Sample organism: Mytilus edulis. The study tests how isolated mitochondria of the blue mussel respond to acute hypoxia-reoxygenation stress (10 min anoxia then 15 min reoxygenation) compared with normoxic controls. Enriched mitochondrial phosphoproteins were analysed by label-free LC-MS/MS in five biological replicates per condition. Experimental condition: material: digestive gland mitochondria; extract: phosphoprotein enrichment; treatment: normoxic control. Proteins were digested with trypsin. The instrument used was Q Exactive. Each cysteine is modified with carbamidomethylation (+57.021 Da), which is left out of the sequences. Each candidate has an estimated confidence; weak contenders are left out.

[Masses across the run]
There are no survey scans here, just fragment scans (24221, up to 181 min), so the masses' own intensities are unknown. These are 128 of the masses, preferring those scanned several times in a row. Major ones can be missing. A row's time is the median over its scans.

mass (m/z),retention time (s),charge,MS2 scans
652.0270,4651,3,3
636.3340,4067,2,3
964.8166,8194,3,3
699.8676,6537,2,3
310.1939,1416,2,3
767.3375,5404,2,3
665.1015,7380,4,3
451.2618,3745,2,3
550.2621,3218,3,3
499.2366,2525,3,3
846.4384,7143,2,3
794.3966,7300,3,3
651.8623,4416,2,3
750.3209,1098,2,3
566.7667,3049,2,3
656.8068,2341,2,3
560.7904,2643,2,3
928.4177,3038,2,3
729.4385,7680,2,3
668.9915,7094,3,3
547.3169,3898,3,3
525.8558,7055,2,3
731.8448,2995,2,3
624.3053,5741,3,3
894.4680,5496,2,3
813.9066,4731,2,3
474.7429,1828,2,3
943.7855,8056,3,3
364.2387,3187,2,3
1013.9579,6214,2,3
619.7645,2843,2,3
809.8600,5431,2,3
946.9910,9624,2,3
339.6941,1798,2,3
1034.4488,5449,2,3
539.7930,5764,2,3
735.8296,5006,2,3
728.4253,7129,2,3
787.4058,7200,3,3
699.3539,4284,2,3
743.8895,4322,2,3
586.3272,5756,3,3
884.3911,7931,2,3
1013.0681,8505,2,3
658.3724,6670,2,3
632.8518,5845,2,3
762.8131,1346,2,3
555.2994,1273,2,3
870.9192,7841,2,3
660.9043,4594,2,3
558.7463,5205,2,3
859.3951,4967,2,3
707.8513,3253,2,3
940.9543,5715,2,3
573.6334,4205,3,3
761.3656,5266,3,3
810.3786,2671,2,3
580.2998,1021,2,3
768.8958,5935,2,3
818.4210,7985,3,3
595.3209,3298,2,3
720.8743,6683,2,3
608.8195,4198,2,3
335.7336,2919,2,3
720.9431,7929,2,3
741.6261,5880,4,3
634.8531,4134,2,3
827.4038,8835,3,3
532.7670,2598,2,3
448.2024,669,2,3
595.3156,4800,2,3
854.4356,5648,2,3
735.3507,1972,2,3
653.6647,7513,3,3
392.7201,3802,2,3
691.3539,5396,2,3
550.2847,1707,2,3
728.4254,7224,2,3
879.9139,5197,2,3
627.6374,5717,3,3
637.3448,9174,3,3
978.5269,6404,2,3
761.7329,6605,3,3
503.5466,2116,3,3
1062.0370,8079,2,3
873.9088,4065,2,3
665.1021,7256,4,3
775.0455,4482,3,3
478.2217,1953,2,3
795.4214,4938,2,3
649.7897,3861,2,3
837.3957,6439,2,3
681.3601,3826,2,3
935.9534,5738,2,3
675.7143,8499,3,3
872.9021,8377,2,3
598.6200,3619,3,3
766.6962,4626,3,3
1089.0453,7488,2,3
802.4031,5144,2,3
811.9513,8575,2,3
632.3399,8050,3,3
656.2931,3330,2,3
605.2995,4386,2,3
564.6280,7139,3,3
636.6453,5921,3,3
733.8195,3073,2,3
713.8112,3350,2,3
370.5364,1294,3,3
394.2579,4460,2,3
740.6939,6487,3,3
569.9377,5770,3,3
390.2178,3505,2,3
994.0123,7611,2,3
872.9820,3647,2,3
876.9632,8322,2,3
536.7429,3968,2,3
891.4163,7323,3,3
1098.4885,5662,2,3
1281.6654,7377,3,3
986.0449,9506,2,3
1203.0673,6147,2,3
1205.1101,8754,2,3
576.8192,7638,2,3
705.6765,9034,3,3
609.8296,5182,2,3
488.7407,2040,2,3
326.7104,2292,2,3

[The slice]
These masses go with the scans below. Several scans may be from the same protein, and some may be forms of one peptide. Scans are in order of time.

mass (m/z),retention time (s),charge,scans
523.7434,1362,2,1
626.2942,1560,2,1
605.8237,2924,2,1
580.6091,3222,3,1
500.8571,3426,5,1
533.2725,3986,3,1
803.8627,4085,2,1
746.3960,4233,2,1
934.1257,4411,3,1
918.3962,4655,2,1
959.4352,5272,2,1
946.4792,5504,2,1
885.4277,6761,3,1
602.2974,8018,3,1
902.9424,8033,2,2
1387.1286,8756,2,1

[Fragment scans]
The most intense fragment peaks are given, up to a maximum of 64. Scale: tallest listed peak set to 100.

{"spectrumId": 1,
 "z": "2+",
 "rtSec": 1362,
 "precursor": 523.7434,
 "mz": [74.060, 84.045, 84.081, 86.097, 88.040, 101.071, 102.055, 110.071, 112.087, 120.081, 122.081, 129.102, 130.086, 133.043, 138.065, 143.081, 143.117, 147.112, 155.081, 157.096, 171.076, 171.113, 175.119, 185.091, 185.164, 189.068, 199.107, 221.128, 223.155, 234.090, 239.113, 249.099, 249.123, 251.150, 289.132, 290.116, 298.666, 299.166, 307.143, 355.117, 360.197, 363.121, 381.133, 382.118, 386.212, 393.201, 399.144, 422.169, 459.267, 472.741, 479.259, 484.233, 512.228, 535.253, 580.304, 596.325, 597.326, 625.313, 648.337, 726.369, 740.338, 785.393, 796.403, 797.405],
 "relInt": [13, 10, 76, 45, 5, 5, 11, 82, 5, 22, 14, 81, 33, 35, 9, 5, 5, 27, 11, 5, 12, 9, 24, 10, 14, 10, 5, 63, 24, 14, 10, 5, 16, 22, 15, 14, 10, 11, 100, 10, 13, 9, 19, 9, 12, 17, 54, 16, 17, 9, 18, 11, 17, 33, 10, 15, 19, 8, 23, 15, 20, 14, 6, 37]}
Plausible peptides:
1. CTHILDCK (99%)
Protein: Calcium-transporting ATPase (MEDL_42042, A0A8S3TCB2)
Marked peaks: y2 = 307.143, imm H = 110.071, y1-H2O = 129.102, imm K-NH3 = 84.081, b3 = 399.144, imm L/I = 86.097, a1 = 133.043, y4 = 535.253, y1-NH3 = 130.086, y1 = 147.112, HI-CO internal = 223.155, y5 = 648.337, HI internal = 251.150, b6 = 740.338, b3-H2O = 381.133, HILD internal = 479.259, y6++ = 393.201, b4 = 512.228, y3 = 422.169, y2-H2O = 289.132, y6 = 785.393, y2-NH3 = 290.116, a2 = 234.090, imm T = 74.060, a4 = 484.233, TH internal = 239.113, b5 = 625.313, imm D = 88.040

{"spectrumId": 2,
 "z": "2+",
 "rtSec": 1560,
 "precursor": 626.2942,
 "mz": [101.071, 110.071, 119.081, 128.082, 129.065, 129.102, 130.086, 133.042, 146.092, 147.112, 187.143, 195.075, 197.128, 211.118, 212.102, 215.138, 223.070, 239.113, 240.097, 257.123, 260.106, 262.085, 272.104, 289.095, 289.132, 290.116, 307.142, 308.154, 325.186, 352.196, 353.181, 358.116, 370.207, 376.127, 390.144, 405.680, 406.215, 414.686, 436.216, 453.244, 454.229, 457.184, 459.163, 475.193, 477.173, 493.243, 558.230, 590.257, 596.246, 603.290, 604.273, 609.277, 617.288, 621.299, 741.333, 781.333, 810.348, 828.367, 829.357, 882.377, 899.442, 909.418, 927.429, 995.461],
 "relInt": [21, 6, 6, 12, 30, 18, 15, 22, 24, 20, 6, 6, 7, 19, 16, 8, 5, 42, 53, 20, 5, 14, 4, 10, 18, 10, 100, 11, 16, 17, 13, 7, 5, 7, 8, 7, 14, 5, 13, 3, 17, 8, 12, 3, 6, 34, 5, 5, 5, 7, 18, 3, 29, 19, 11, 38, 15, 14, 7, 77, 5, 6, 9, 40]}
Plausible peptides:
1. QQITCQSVCK (99%)
Protein: Transmembrane 9 superfamily member (MEDL_65422, A0A8S3V8G7)
Marked peaks: y2 = 307.142, y7 = 882.377, b2-NH3 = 240.097, b2-H2O = 239.113, y8 = 995.461, y6 = 781.333, y4 = 493.243, precursor-H2O++ = 617.288, imm C(cam) = 133.042, a1 = 101.071, b2 = 257.123, y1 = 147.112, y5 = 621.299, y1-H2O = 129.102, y5-NH3 = 604.273, y2-H2O = 289.132, b3-H2O = 352.196, b4-NH3 = 454.229, y1-NH3 = 130.086, b7-H2O = 828.367, TC internal = 262.085, b3-NH3 = 353.181, b6-H2O = 741.333, y2-NH3 = 290.116, CQ internal = 289.095, b8-H2O = 927.429, TCQ internal = 390.144, IT internal = 215.138, CQS-H2O internal = 358.116, y5-H2O = 603.290, CQS internal = 376.127, IT-H2O internal = 197.128, IT-CO internal = 187.143, TCQS internal = 477.173, VC internal = 260.106, b3 = 370.207, b4-H2O = 453.244, CQSV internal = 475.193

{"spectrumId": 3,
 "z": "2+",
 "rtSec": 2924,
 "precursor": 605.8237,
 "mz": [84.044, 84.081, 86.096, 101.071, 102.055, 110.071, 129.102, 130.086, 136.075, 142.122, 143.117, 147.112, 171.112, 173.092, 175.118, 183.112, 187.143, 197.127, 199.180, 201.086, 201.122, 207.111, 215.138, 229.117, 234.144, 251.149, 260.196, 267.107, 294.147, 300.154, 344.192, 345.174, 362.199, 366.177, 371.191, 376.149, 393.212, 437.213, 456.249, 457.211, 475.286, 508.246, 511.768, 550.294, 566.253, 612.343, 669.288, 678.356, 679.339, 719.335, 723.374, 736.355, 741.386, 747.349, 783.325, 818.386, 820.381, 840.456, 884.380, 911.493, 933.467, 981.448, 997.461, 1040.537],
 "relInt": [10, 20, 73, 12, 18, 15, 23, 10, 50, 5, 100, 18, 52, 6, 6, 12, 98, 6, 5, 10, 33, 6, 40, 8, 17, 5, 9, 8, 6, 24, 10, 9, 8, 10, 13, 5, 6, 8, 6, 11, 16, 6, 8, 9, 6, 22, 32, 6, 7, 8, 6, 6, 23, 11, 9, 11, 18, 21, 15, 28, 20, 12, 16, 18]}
Plausible peptides:
1. GLEAVEHIQSK (99%)
Protein: Calcium-transporting ATPase (MEDL_42042, A0A8S3TCB2)
Marked peaks: a2 = 143.117, imm L/I = 86.096, b2 = 171.112, VE-CO internal = 201.122, y8 = 911.493, b3 = 300.154, y6 = 741.386, y1-H2O = 129.102, y5 = 612.343, y7 = 840.456, imm K-NH3 = 84.081, y9 = 1040.537, imm E = 102.055, y1 = 147.112, y2 = 234.144, y4 = 475.286, imm H = 110.071, b4 = 371.191, imm Q = 101.071, y1-NH3 = 130.086, y3-H2O = 344.192, imm E-H2O = 84.044, EA internal = 201.086, VEH internal = 366.177, y3-NH3 = 345.174, VE internal = 229.117, y9-H2O++ = 511.768, y3 = 362.199, AVEH internal = 437.213, EH internal = 267.107, b7 = 736.355, y6-H2O = 723.374, EHIQ internal = 508.246, EA-CO internal = 173.092, y8++ = 456.249, HI internal = 251.149
Likely also present: TIITNPDYM(+15.99)K/2 at m/z 606.30, with b2 = 215.138, y2 = 294.147, y3 = 457.211, y5 = 669.288, y7 = 884.380, y8 = 997.461

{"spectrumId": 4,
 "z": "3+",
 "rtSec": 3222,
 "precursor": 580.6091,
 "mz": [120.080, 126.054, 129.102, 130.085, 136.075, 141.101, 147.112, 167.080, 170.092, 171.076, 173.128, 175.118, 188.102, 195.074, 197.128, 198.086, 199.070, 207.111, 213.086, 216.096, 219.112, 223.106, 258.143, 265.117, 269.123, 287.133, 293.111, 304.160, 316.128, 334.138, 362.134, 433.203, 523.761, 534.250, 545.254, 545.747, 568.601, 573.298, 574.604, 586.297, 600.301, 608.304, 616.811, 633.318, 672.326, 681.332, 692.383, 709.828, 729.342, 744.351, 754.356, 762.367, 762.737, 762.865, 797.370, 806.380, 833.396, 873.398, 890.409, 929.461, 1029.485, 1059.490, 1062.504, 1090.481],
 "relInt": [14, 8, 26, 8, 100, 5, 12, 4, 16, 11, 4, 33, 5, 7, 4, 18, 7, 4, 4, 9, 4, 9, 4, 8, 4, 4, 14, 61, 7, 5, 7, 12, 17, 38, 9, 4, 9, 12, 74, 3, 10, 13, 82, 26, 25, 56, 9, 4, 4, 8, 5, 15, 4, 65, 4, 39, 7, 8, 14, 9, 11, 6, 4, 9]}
Plausible peptides:
1. QSYESVRQEVTEER (99%)
Protein: Calcium-transporting ATPase (MEDL_42042, A0A8S3TCB2)
Marked peaks: imm Y = 136.075, y10++ = 616.811, precursor-H2O+++ = 574.604, y12++ = 762.865, y2 = 304.160, y11++ = 681.332, y13++ = 806.380, y4 = 534.250, y1 = 175.118, y5 = 633.318, y11-H2O++ = 672.326, b2-H2O = 198.086, y8++ = 523.761, y6 = 762.367, y7 = 890.409, YE internal = 293.111, y10-NH3++ = 608.304, y9++ = 573.298, y3 = 433.203, y8-NH3 = 1029.485, b9-H2O++ = 545.254, b9-NH3 = 1090.481, b2 = 216.096, y7-NH3 = 873.398, y6-H2O = 744.351, YE-CO internal = 265.117, b3-NH3 = 362.134, b2-NH3 = 199.070, a2 = 188.102, y12-NH3++ = 754.356, b12-H2O++ = 709.828, y2-NH3 = 287.133, b9-NH3++ = 545.747, y13-H2O++ = 797.370

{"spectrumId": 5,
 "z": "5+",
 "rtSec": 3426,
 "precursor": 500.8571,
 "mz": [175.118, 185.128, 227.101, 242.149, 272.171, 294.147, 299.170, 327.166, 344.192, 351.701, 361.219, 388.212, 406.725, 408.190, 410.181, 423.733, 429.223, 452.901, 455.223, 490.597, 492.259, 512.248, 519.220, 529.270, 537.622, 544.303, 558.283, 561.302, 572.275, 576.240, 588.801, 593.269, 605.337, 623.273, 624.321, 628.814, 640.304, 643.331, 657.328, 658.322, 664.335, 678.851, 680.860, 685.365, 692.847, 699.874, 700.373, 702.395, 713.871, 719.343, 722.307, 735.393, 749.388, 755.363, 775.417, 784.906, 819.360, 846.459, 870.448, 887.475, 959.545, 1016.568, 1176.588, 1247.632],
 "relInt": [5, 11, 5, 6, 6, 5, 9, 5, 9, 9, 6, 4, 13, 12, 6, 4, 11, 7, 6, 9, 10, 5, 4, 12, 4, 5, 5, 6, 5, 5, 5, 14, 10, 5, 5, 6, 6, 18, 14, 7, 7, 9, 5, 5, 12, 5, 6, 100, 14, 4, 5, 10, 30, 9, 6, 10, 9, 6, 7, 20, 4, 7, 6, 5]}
Plausible peptides:
1. LAGIVRPHDLQCHLAPEGQNM(+15.99)K (99%)
Protein: Integrin beta (MEDL_52080, A0A8S3UF43)
Marked peaks: b13++ = 749.388, y5 = 593.269, y3 = 408.190, y5-CH4SO = 529.270, b2 = 185.128, y7-CH4SO = 755.363, y7 = 819.360, y3-CH4SO = 344.192, b3 = 242.149, b15+++ = 561.302, y7++ = 410.181, y2 = 294.147, b12++ = 680.860, y5-NH3 = 576.240, y6 = 722.307, y4-NH3 = 519.220, b9 = 959.545, b14+++ = 537.622

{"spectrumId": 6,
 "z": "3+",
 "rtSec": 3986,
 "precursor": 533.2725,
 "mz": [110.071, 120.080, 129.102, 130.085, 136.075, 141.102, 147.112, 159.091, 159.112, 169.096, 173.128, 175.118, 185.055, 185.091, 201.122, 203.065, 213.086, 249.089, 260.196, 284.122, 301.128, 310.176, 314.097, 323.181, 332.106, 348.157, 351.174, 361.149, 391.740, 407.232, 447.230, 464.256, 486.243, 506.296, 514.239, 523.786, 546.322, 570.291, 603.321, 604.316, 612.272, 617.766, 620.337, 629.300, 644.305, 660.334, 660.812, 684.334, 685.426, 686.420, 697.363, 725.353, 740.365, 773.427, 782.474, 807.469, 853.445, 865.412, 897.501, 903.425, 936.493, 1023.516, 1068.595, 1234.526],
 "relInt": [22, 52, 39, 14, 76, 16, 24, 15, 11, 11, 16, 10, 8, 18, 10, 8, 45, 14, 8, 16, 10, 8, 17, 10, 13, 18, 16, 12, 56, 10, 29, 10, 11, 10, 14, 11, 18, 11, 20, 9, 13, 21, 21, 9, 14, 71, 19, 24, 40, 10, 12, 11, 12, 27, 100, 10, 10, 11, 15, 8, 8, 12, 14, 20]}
Plausible peptides:
1. M(+15.99)TVVQSYIGGVHYK (99%)
Protein: Calcium-transporting ATPase (MEDL_42042, A0A8S3TCB2)
Marked peaks: imm Y = 136.075, y6 = 660.334, y1-H2O = 129.102, b4 = 447.230, y7 = 773.427, y1 = 147.112, imm H = 110.071, y5 = 603.321, b3 = 348.157, b2-CH4SO = 185.091, GGVH internal = 351.174, y1-NH3 = 130.085, b2 = 249.089, b6-H2O = 644.305, y9 = 1023.516, y8 = 936.493, y2 = 310.176

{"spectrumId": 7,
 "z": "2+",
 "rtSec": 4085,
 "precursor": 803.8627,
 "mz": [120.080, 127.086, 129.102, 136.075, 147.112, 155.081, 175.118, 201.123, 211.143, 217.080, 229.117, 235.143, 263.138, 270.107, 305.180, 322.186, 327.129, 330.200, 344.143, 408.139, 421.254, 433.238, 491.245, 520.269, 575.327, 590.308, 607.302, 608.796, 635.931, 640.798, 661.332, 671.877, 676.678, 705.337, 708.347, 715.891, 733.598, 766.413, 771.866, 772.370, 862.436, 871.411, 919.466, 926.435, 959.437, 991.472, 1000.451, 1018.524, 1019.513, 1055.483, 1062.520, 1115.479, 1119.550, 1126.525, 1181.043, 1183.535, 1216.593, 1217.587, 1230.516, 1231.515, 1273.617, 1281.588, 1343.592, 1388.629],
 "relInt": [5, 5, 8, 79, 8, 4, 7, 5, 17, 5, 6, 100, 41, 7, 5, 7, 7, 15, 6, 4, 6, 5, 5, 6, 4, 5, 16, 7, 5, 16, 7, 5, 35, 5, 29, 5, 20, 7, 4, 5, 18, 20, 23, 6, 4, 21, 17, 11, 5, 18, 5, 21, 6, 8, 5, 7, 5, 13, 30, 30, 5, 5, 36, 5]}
Plausible peptides:
1. GPDGPGAEGM(+15.99)DSVVFR (90%)
Protein: Integrin beta (MEDL_52080, A0A8S3UF43)
Marked peaks: y8-CH4SO = 862.436, y9 = 1055.483, y12++ = 640.798, y10 = 1126.525, b3 = 270.107, y1 = 175.118, y11 = 1183.535, b4 = 327.129, y12-CH4SO++ = 608.796, y2 = 322.186, y8 = 926.435, y3 = 421.254, imm F = 120.080, y12-CH4SO = 1216.593, y10-CH4SO = 1062.520, y14-CH4SO = 1388.629, a2 = 127.086, y13-CH4SO = 1273.617, b2 = 155.081
Likely also present: YVLDDEYTSSQGTK/2 at m/z 803.37, with y1 = 147.112, b2 = 263.138, y3 = 305.180, y4 = 433.238, b4 = 491.245, y5 = 520.269, y6 = 607.302, y7 = 708.347, y8 = 871.411, y9 = 1000.451, y10 = 1115.479, y12 = 1343.592

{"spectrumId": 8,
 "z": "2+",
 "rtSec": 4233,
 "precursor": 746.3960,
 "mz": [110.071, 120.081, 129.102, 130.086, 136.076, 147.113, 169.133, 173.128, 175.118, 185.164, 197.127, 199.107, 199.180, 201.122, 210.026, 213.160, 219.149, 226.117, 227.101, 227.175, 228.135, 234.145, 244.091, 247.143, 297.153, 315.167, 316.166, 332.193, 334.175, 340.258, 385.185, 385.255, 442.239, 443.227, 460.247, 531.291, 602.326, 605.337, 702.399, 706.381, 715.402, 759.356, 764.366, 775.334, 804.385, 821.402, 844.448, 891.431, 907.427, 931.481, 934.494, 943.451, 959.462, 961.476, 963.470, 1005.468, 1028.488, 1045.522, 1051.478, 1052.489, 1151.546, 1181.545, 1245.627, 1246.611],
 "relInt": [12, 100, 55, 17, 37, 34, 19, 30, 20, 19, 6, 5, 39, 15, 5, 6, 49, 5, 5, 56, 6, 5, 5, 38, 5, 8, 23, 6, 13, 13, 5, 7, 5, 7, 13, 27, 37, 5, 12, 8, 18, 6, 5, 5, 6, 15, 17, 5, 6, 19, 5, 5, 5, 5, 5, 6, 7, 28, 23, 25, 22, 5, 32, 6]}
Plausible peptides:
1. FVSLNSEIAAQNAK (99%)
Protein: PID domain-containing protein (MEDL_24503, A0A8S3RUI3)
Marked peaks: imm F = 120.081, y1-H2O = 129.102, a2 = 219.149, b2 = 247.143, y6 = 602.326, y1 = 147.113, y12 = 1245.627, y10 = 1045.522, y5 = 531.291, b3-H2O = 316.166, y9 = 931.481, y7 = 715.402, y8 = 844.448, y1-NH3 = 130.086, y2-NH3 = 201.122, b3 = 334.175, y4 = 460.247, y3-NH3 = 315.167, y4-NH3 = 443.227, y10-NH3 = 1028.488, y3 = 332.193, LN internal = 228.135, b7-H2O = 759.356, y4-H2O = 442.239

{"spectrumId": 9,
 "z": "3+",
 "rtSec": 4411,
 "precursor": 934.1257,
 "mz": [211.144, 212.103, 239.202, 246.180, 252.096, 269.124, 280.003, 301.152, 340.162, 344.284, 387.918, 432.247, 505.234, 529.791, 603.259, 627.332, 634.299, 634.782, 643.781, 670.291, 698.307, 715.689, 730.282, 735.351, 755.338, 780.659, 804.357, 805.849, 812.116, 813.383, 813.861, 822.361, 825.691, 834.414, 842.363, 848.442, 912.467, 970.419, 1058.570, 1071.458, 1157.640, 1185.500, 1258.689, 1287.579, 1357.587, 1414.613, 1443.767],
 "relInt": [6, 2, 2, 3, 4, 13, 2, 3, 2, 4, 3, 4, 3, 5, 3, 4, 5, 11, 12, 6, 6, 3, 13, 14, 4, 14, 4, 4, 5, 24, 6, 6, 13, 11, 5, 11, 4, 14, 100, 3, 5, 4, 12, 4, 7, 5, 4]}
Plausible peptides:
1. KGDGPNEGSQTNTAGQTVPLLTSDADVK (99%)
Protein: Calcium-transporting ATPase (MEDL_42042, A0A8S3TCB2)
Marked peaks: y10 = 1058.570, y7 = 735.351, b10 = 970.419, GPN internal = 269.124, b13++ = 643.781, y12 = 1258.689, b13-H2O++ = 634.782, y8 = 848.442, b14 = 1357.587, b7 = 698.307, b17-NH3++ = 813.861, PL internal = 211.144, b14-H2O++ = 670.291, b17++ = 822.361, b15 = 1414.613, y10++ = 529.791, y6 = 634.299, y11 = 1157.640, b9 = 842.363, y14 = 1443.767, b12 = 1185.500, b8 = 755.338, PLLTSD internal = 627.332, y4 = 432.247, b11 = 1071.458, y2 = 246.180, b3 = 301.152, b4-H2O = 340.162, PN internal = 212.103

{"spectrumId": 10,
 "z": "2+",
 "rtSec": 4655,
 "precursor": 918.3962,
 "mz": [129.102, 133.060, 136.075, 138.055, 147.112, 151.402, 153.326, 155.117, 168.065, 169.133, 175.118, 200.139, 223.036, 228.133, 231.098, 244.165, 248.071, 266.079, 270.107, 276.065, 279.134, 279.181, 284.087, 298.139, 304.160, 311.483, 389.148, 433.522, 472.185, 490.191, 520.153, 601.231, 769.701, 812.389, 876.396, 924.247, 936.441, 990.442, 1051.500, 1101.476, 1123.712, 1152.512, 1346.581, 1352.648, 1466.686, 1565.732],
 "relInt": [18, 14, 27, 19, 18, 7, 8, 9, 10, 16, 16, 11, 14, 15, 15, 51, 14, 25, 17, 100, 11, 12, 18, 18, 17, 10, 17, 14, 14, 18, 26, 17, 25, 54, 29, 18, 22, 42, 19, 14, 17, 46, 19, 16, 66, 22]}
Plausible peptides:
1. DCITEVQNPM(+15.99)CDIPK (90%)
Protein: Integrin beta (MEDL_52080, A0A8S3UF43)
Marked peaks: b2 = 276.065, y2 = 244.165, y8 = 990.442, y7 = 876.396, PM(+15.99)CD internal = 520.153, b4 = 490.191, y1 = 147.112, y1-H2O = 129.102, b5-H2O = 601.231, b3 = 389.148, y9-NH3 = 1101.476, a2 = 248.071, b4-H2O = 472.185

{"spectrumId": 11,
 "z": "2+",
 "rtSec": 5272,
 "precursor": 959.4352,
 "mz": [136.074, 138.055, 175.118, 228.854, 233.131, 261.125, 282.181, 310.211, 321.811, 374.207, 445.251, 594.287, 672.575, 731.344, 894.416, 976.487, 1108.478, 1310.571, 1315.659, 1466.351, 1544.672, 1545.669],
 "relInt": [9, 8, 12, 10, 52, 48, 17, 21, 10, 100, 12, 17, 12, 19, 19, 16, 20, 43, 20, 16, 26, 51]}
Plausible peptides:
1. M(+15.99)LIYASDVDYHFAGDGK (90%)
Protein: Integrin beta (MEDL_52080, A0A8S3UF43)
Marked peaks: b3 = 374.207, a2 = 233.131, b2 = 261.125, y12 = 1310.571, y14 = 1544.672, b3-CH4SO = 310.211, y7 = 731.344, y8 = 894.416, y6 = 594.287, imm Y = 136.074

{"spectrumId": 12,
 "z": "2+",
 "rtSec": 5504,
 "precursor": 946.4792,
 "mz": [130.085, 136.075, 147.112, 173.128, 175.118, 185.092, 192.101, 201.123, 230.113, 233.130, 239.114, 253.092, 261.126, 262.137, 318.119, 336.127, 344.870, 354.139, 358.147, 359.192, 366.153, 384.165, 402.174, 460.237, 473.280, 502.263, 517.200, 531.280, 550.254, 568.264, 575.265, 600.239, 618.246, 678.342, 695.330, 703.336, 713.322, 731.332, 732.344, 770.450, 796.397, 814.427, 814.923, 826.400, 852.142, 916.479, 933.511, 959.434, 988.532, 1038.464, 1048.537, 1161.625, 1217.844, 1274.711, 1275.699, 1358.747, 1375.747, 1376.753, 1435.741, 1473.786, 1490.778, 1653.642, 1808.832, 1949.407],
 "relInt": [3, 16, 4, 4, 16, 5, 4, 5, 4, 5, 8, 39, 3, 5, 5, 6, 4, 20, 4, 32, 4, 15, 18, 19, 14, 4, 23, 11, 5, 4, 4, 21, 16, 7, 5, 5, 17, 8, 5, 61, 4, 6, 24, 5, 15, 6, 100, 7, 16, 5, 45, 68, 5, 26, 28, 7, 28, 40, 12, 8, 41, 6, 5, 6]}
Plausible peptides:
1. YTHDTILDYPSIGQIR (99%)
Protein: Integrin beta (MEDL_52080, A0A8S3UF43)
Marked peaks: y8 = 933.511, y10 = 1161.625, y7 = 770.450, y9 = 1048.537, y13 = 1490.778, y12 isotope = 1376.753, HD internal = 253.092, y12 = 1375.747, y11 = 1274.711, b4 = 517.200, b5-H2O = 600.239, THD internal = 354.139, b3 = 402.174, b6-H2O = 713.322, b5 = 618.246, y1 = 175.118, imm Y = 136.075, b3-H2O = 384.165, y4 = 473.280, b6 = 731.332, TH internal = 239.114, b8 = 959.434, THD-H2O internal = 336.127, y8-NH3 = 916.479, y14++ = 814.427, a6 = 703.336, SI internal = 201.123, PS internal = 185.092, b7-H2O = 826.400, SI-CO internal = 173.128

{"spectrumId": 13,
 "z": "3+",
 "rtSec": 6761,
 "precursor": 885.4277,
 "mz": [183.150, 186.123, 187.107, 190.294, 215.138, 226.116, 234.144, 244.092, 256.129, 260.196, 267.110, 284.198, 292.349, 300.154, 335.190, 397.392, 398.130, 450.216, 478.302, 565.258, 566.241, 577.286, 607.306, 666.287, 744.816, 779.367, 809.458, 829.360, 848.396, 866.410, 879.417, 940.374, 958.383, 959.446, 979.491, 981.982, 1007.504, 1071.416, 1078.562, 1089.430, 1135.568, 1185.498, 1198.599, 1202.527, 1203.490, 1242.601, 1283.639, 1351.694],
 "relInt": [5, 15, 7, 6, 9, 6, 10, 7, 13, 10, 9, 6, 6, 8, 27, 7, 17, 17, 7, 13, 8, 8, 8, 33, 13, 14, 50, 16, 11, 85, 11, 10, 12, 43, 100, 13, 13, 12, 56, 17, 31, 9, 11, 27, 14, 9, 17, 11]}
Plausible peptides: no reliable match

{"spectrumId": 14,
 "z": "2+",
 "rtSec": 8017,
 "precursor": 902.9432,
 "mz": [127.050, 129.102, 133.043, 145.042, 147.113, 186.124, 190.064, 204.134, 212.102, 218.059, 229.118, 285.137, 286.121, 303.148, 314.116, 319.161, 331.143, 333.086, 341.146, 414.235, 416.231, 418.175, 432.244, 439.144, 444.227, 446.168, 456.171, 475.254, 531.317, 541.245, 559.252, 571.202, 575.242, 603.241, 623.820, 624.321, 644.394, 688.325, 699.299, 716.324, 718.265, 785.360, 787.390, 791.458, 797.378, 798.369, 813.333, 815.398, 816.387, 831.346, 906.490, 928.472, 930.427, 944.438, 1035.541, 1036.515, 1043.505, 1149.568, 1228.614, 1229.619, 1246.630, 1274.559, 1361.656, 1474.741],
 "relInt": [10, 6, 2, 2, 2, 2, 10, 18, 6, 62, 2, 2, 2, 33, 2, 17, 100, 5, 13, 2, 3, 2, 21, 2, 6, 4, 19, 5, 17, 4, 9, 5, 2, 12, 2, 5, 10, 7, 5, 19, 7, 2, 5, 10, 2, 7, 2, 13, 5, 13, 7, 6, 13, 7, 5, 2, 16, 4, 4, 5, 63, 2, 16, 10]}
Plausible peptides:
1. CGILDPNEDFLVIDGK (99%)
Protein: Calcium-transporting ATPase (MEDL_42042, A0A8S3TCB2)
Marked peaks: b3 = 331.143, y11 = 1246.630, b2 = 218.059, a3 = 303.148, y4 = 432.244, PNEDFL internal = 716.324, DPNE internal = 456.171, y2 = 204.134, y3 = 319.161, y5 = 531.317, y12 = 1361.656, PNE internal = 341.146, PNEDF internal = 603.241, y13 = 1474.741, y6 = 644.394, y7 = 791.458, a2 = 190.064, b5 = 559.252, y8 = 906.490, PN internal = 212.102, y1-H2O = 129.102, b4 = 444.227, DFLV internal = 475.254, y11-H2O isotope = 1229.619, y9 = 1035.541, y10 = 1149.568, y11-H2O = 1228.614, b5-H2O = 541.245, a4 = 416.231, y11++ = 623.820, b11 = 1274.559, a1 = 133.043, y4-H2O = 414.235, y2-H2O = 186.124, LD internal = 229.118, y1 = 147.113

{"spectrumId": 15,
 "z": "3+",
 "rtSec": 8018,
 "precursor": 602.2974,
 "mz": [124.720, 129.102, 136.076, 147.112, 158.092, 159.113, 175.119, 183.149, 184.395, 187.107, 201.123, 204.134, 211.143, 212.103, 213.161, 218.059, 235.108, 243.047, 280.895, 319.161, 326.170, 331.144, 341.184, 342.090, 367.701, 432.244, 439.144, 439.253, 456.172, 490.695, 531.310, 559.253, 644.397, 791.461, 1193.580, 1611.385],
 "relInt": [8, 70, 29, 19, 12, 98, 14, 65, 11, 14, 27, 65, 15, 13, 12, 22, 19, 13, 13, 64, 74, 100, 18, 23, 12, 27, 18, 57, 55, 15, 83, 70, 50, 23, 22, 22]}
The same neutral mass as scan 14, at another charge and at about the same time. Shared peaks include scan 14's b5, y1, y2, y3, y4, y5, y6 and y7.
Plausible peptides:
1. CGILDPNEDFLVIDGK (99%)
Protein: Calcium-transporting ATPase (MEDL_42042, A0A8S3TCB2)
Marked peaks: b3 = 331.144, y5 = 531.310, LDP internal = 326.170, b5 = 559.253, y1-H2O = 129.102, y2 = 204.134, y3 = 319.161, ILDP internal = 439.253, DPNE internal = 456.172, y6 = 644.397, y4 = 432.244, y7 = 791.461, b2 = 218.059, y1 = 147.112, y2-NH3 = 187.107, PN internal = 212.103, LV internal = 213.161

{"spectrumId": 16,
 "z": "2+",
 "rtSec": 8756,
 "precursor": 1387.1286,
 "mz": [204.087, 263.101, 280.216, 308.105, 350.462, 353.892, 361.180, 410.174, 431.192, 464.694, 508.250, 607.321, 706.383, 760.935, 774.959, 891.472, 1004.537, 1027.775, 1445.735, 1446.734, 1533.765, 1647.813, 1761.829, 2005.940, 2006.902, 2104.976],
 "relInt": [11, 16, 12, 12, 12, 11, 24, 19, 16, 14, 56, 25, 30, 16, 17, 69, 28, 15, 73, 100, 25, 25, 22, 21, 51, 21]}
Plausible peptides:
1. FDFCVVDEDNSPTENLGQVVFGER (99%)
Protein: Transmembrane 9 superfamily member (MEDL_65422, A0A8S3V8G7)
Marked peaks: y13 isotope = 1446.734, y13 = 1445.735, y8 = 891.472, y4 = 508.250, y6 = 706.383, y9 = 1004.537, y5 = 607.321, y3 = 361.180, y16 = 1761.829, y18 = 2005.940, y19 = 2104.976, b3 = 410.174, b2 = 263.101, FC internal = 308.105

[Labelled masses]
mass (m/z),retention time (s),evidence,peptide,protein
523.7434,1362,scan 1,CTHILDCK,Calcium-transporting ATPase (A0A8S3TCB2)
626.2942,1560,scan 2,QQITCQSVCK,Transmembrane 9 superfamily member (A0A8S3V8G7)
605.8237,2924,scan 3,GLEAVEHIQSK,Calcium-transporting ATPase (A0A8S3TCB2)
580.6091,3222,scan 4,QSYESVRQEVTEER,Calcium-transporting ATPase (A0A8S3TCB2)
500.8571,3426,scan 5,LAGIVRPHDLQCHLAPEGQNM(+15.99)K,Integrin beta (A0A8S3UF43)
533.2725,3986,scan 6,M(+15.99)TVVQSYIGGVHYK,Calcium-transporting ATPase (A0A8S3TCB2)
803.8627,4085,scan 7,GPDGPGAEGM(+15.99)DSVVFR,Integrin beta (A0A8S3UF43)
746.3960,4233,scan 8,FVSLNSEIAAQNAK,PID domain-containing protein (A0A8S3RUI3)
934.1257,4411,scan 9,KGDGPNEGSQTNTAGQTVPLLTSDADVK,Calcium-transporting ATPase (A0A8S3TCB2)
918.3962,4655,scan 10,DCITEVQNPM(+15.99)CDIPK,Integrin beta (A0A8S3UF43)
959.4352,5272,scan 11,M(+15.99)LIYASDVDYHFAGDGK,Integrin beta (A0A8S3UF43)
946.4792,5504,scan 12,YTHDTILDYPSIGQIR,Integrin beta (A0A8S3UF43)
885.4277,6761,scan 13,unknown,-
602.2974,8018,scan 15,CGILDPNEDFLVIDGK,Calcium-transporting ATPase (A0A8S3TCB2)
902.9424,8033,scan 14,CGILDPNEDFLVIDGK,Calcium-transporting ATPase (A0A8S3TCB2)
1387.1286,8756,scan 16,FDFCVVDEDNSPTENLGQVVFGER,Transmembrane 9 superfamily member (A0A8S3V8G7)

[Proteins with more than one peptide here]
- Scans 1, 3, 4, 6, 9, 14 and 15: 6 peptides of Calcium-transporting ATPase (MEDL_42042, A0A8S3TCB2). These scans cover residues 34-44, 296-323, 495-508, 567-580, 619-626 and 740-755 of its 972 residues.
- Scans 2 and 16: 2 peptides of Transmembrane 9 superfamily member (MEDL_65422, A0A8S3V8G7). These scans cover residues 52-75 and 87-96 of its 640 residues.
- Scans 5, 7, 10, 11 and 12: 5 peptides of Integrin beta (MEDL_52080, A0A8S3UF43). These scans cover residues 1-55 and 511-541 of its 543 residues.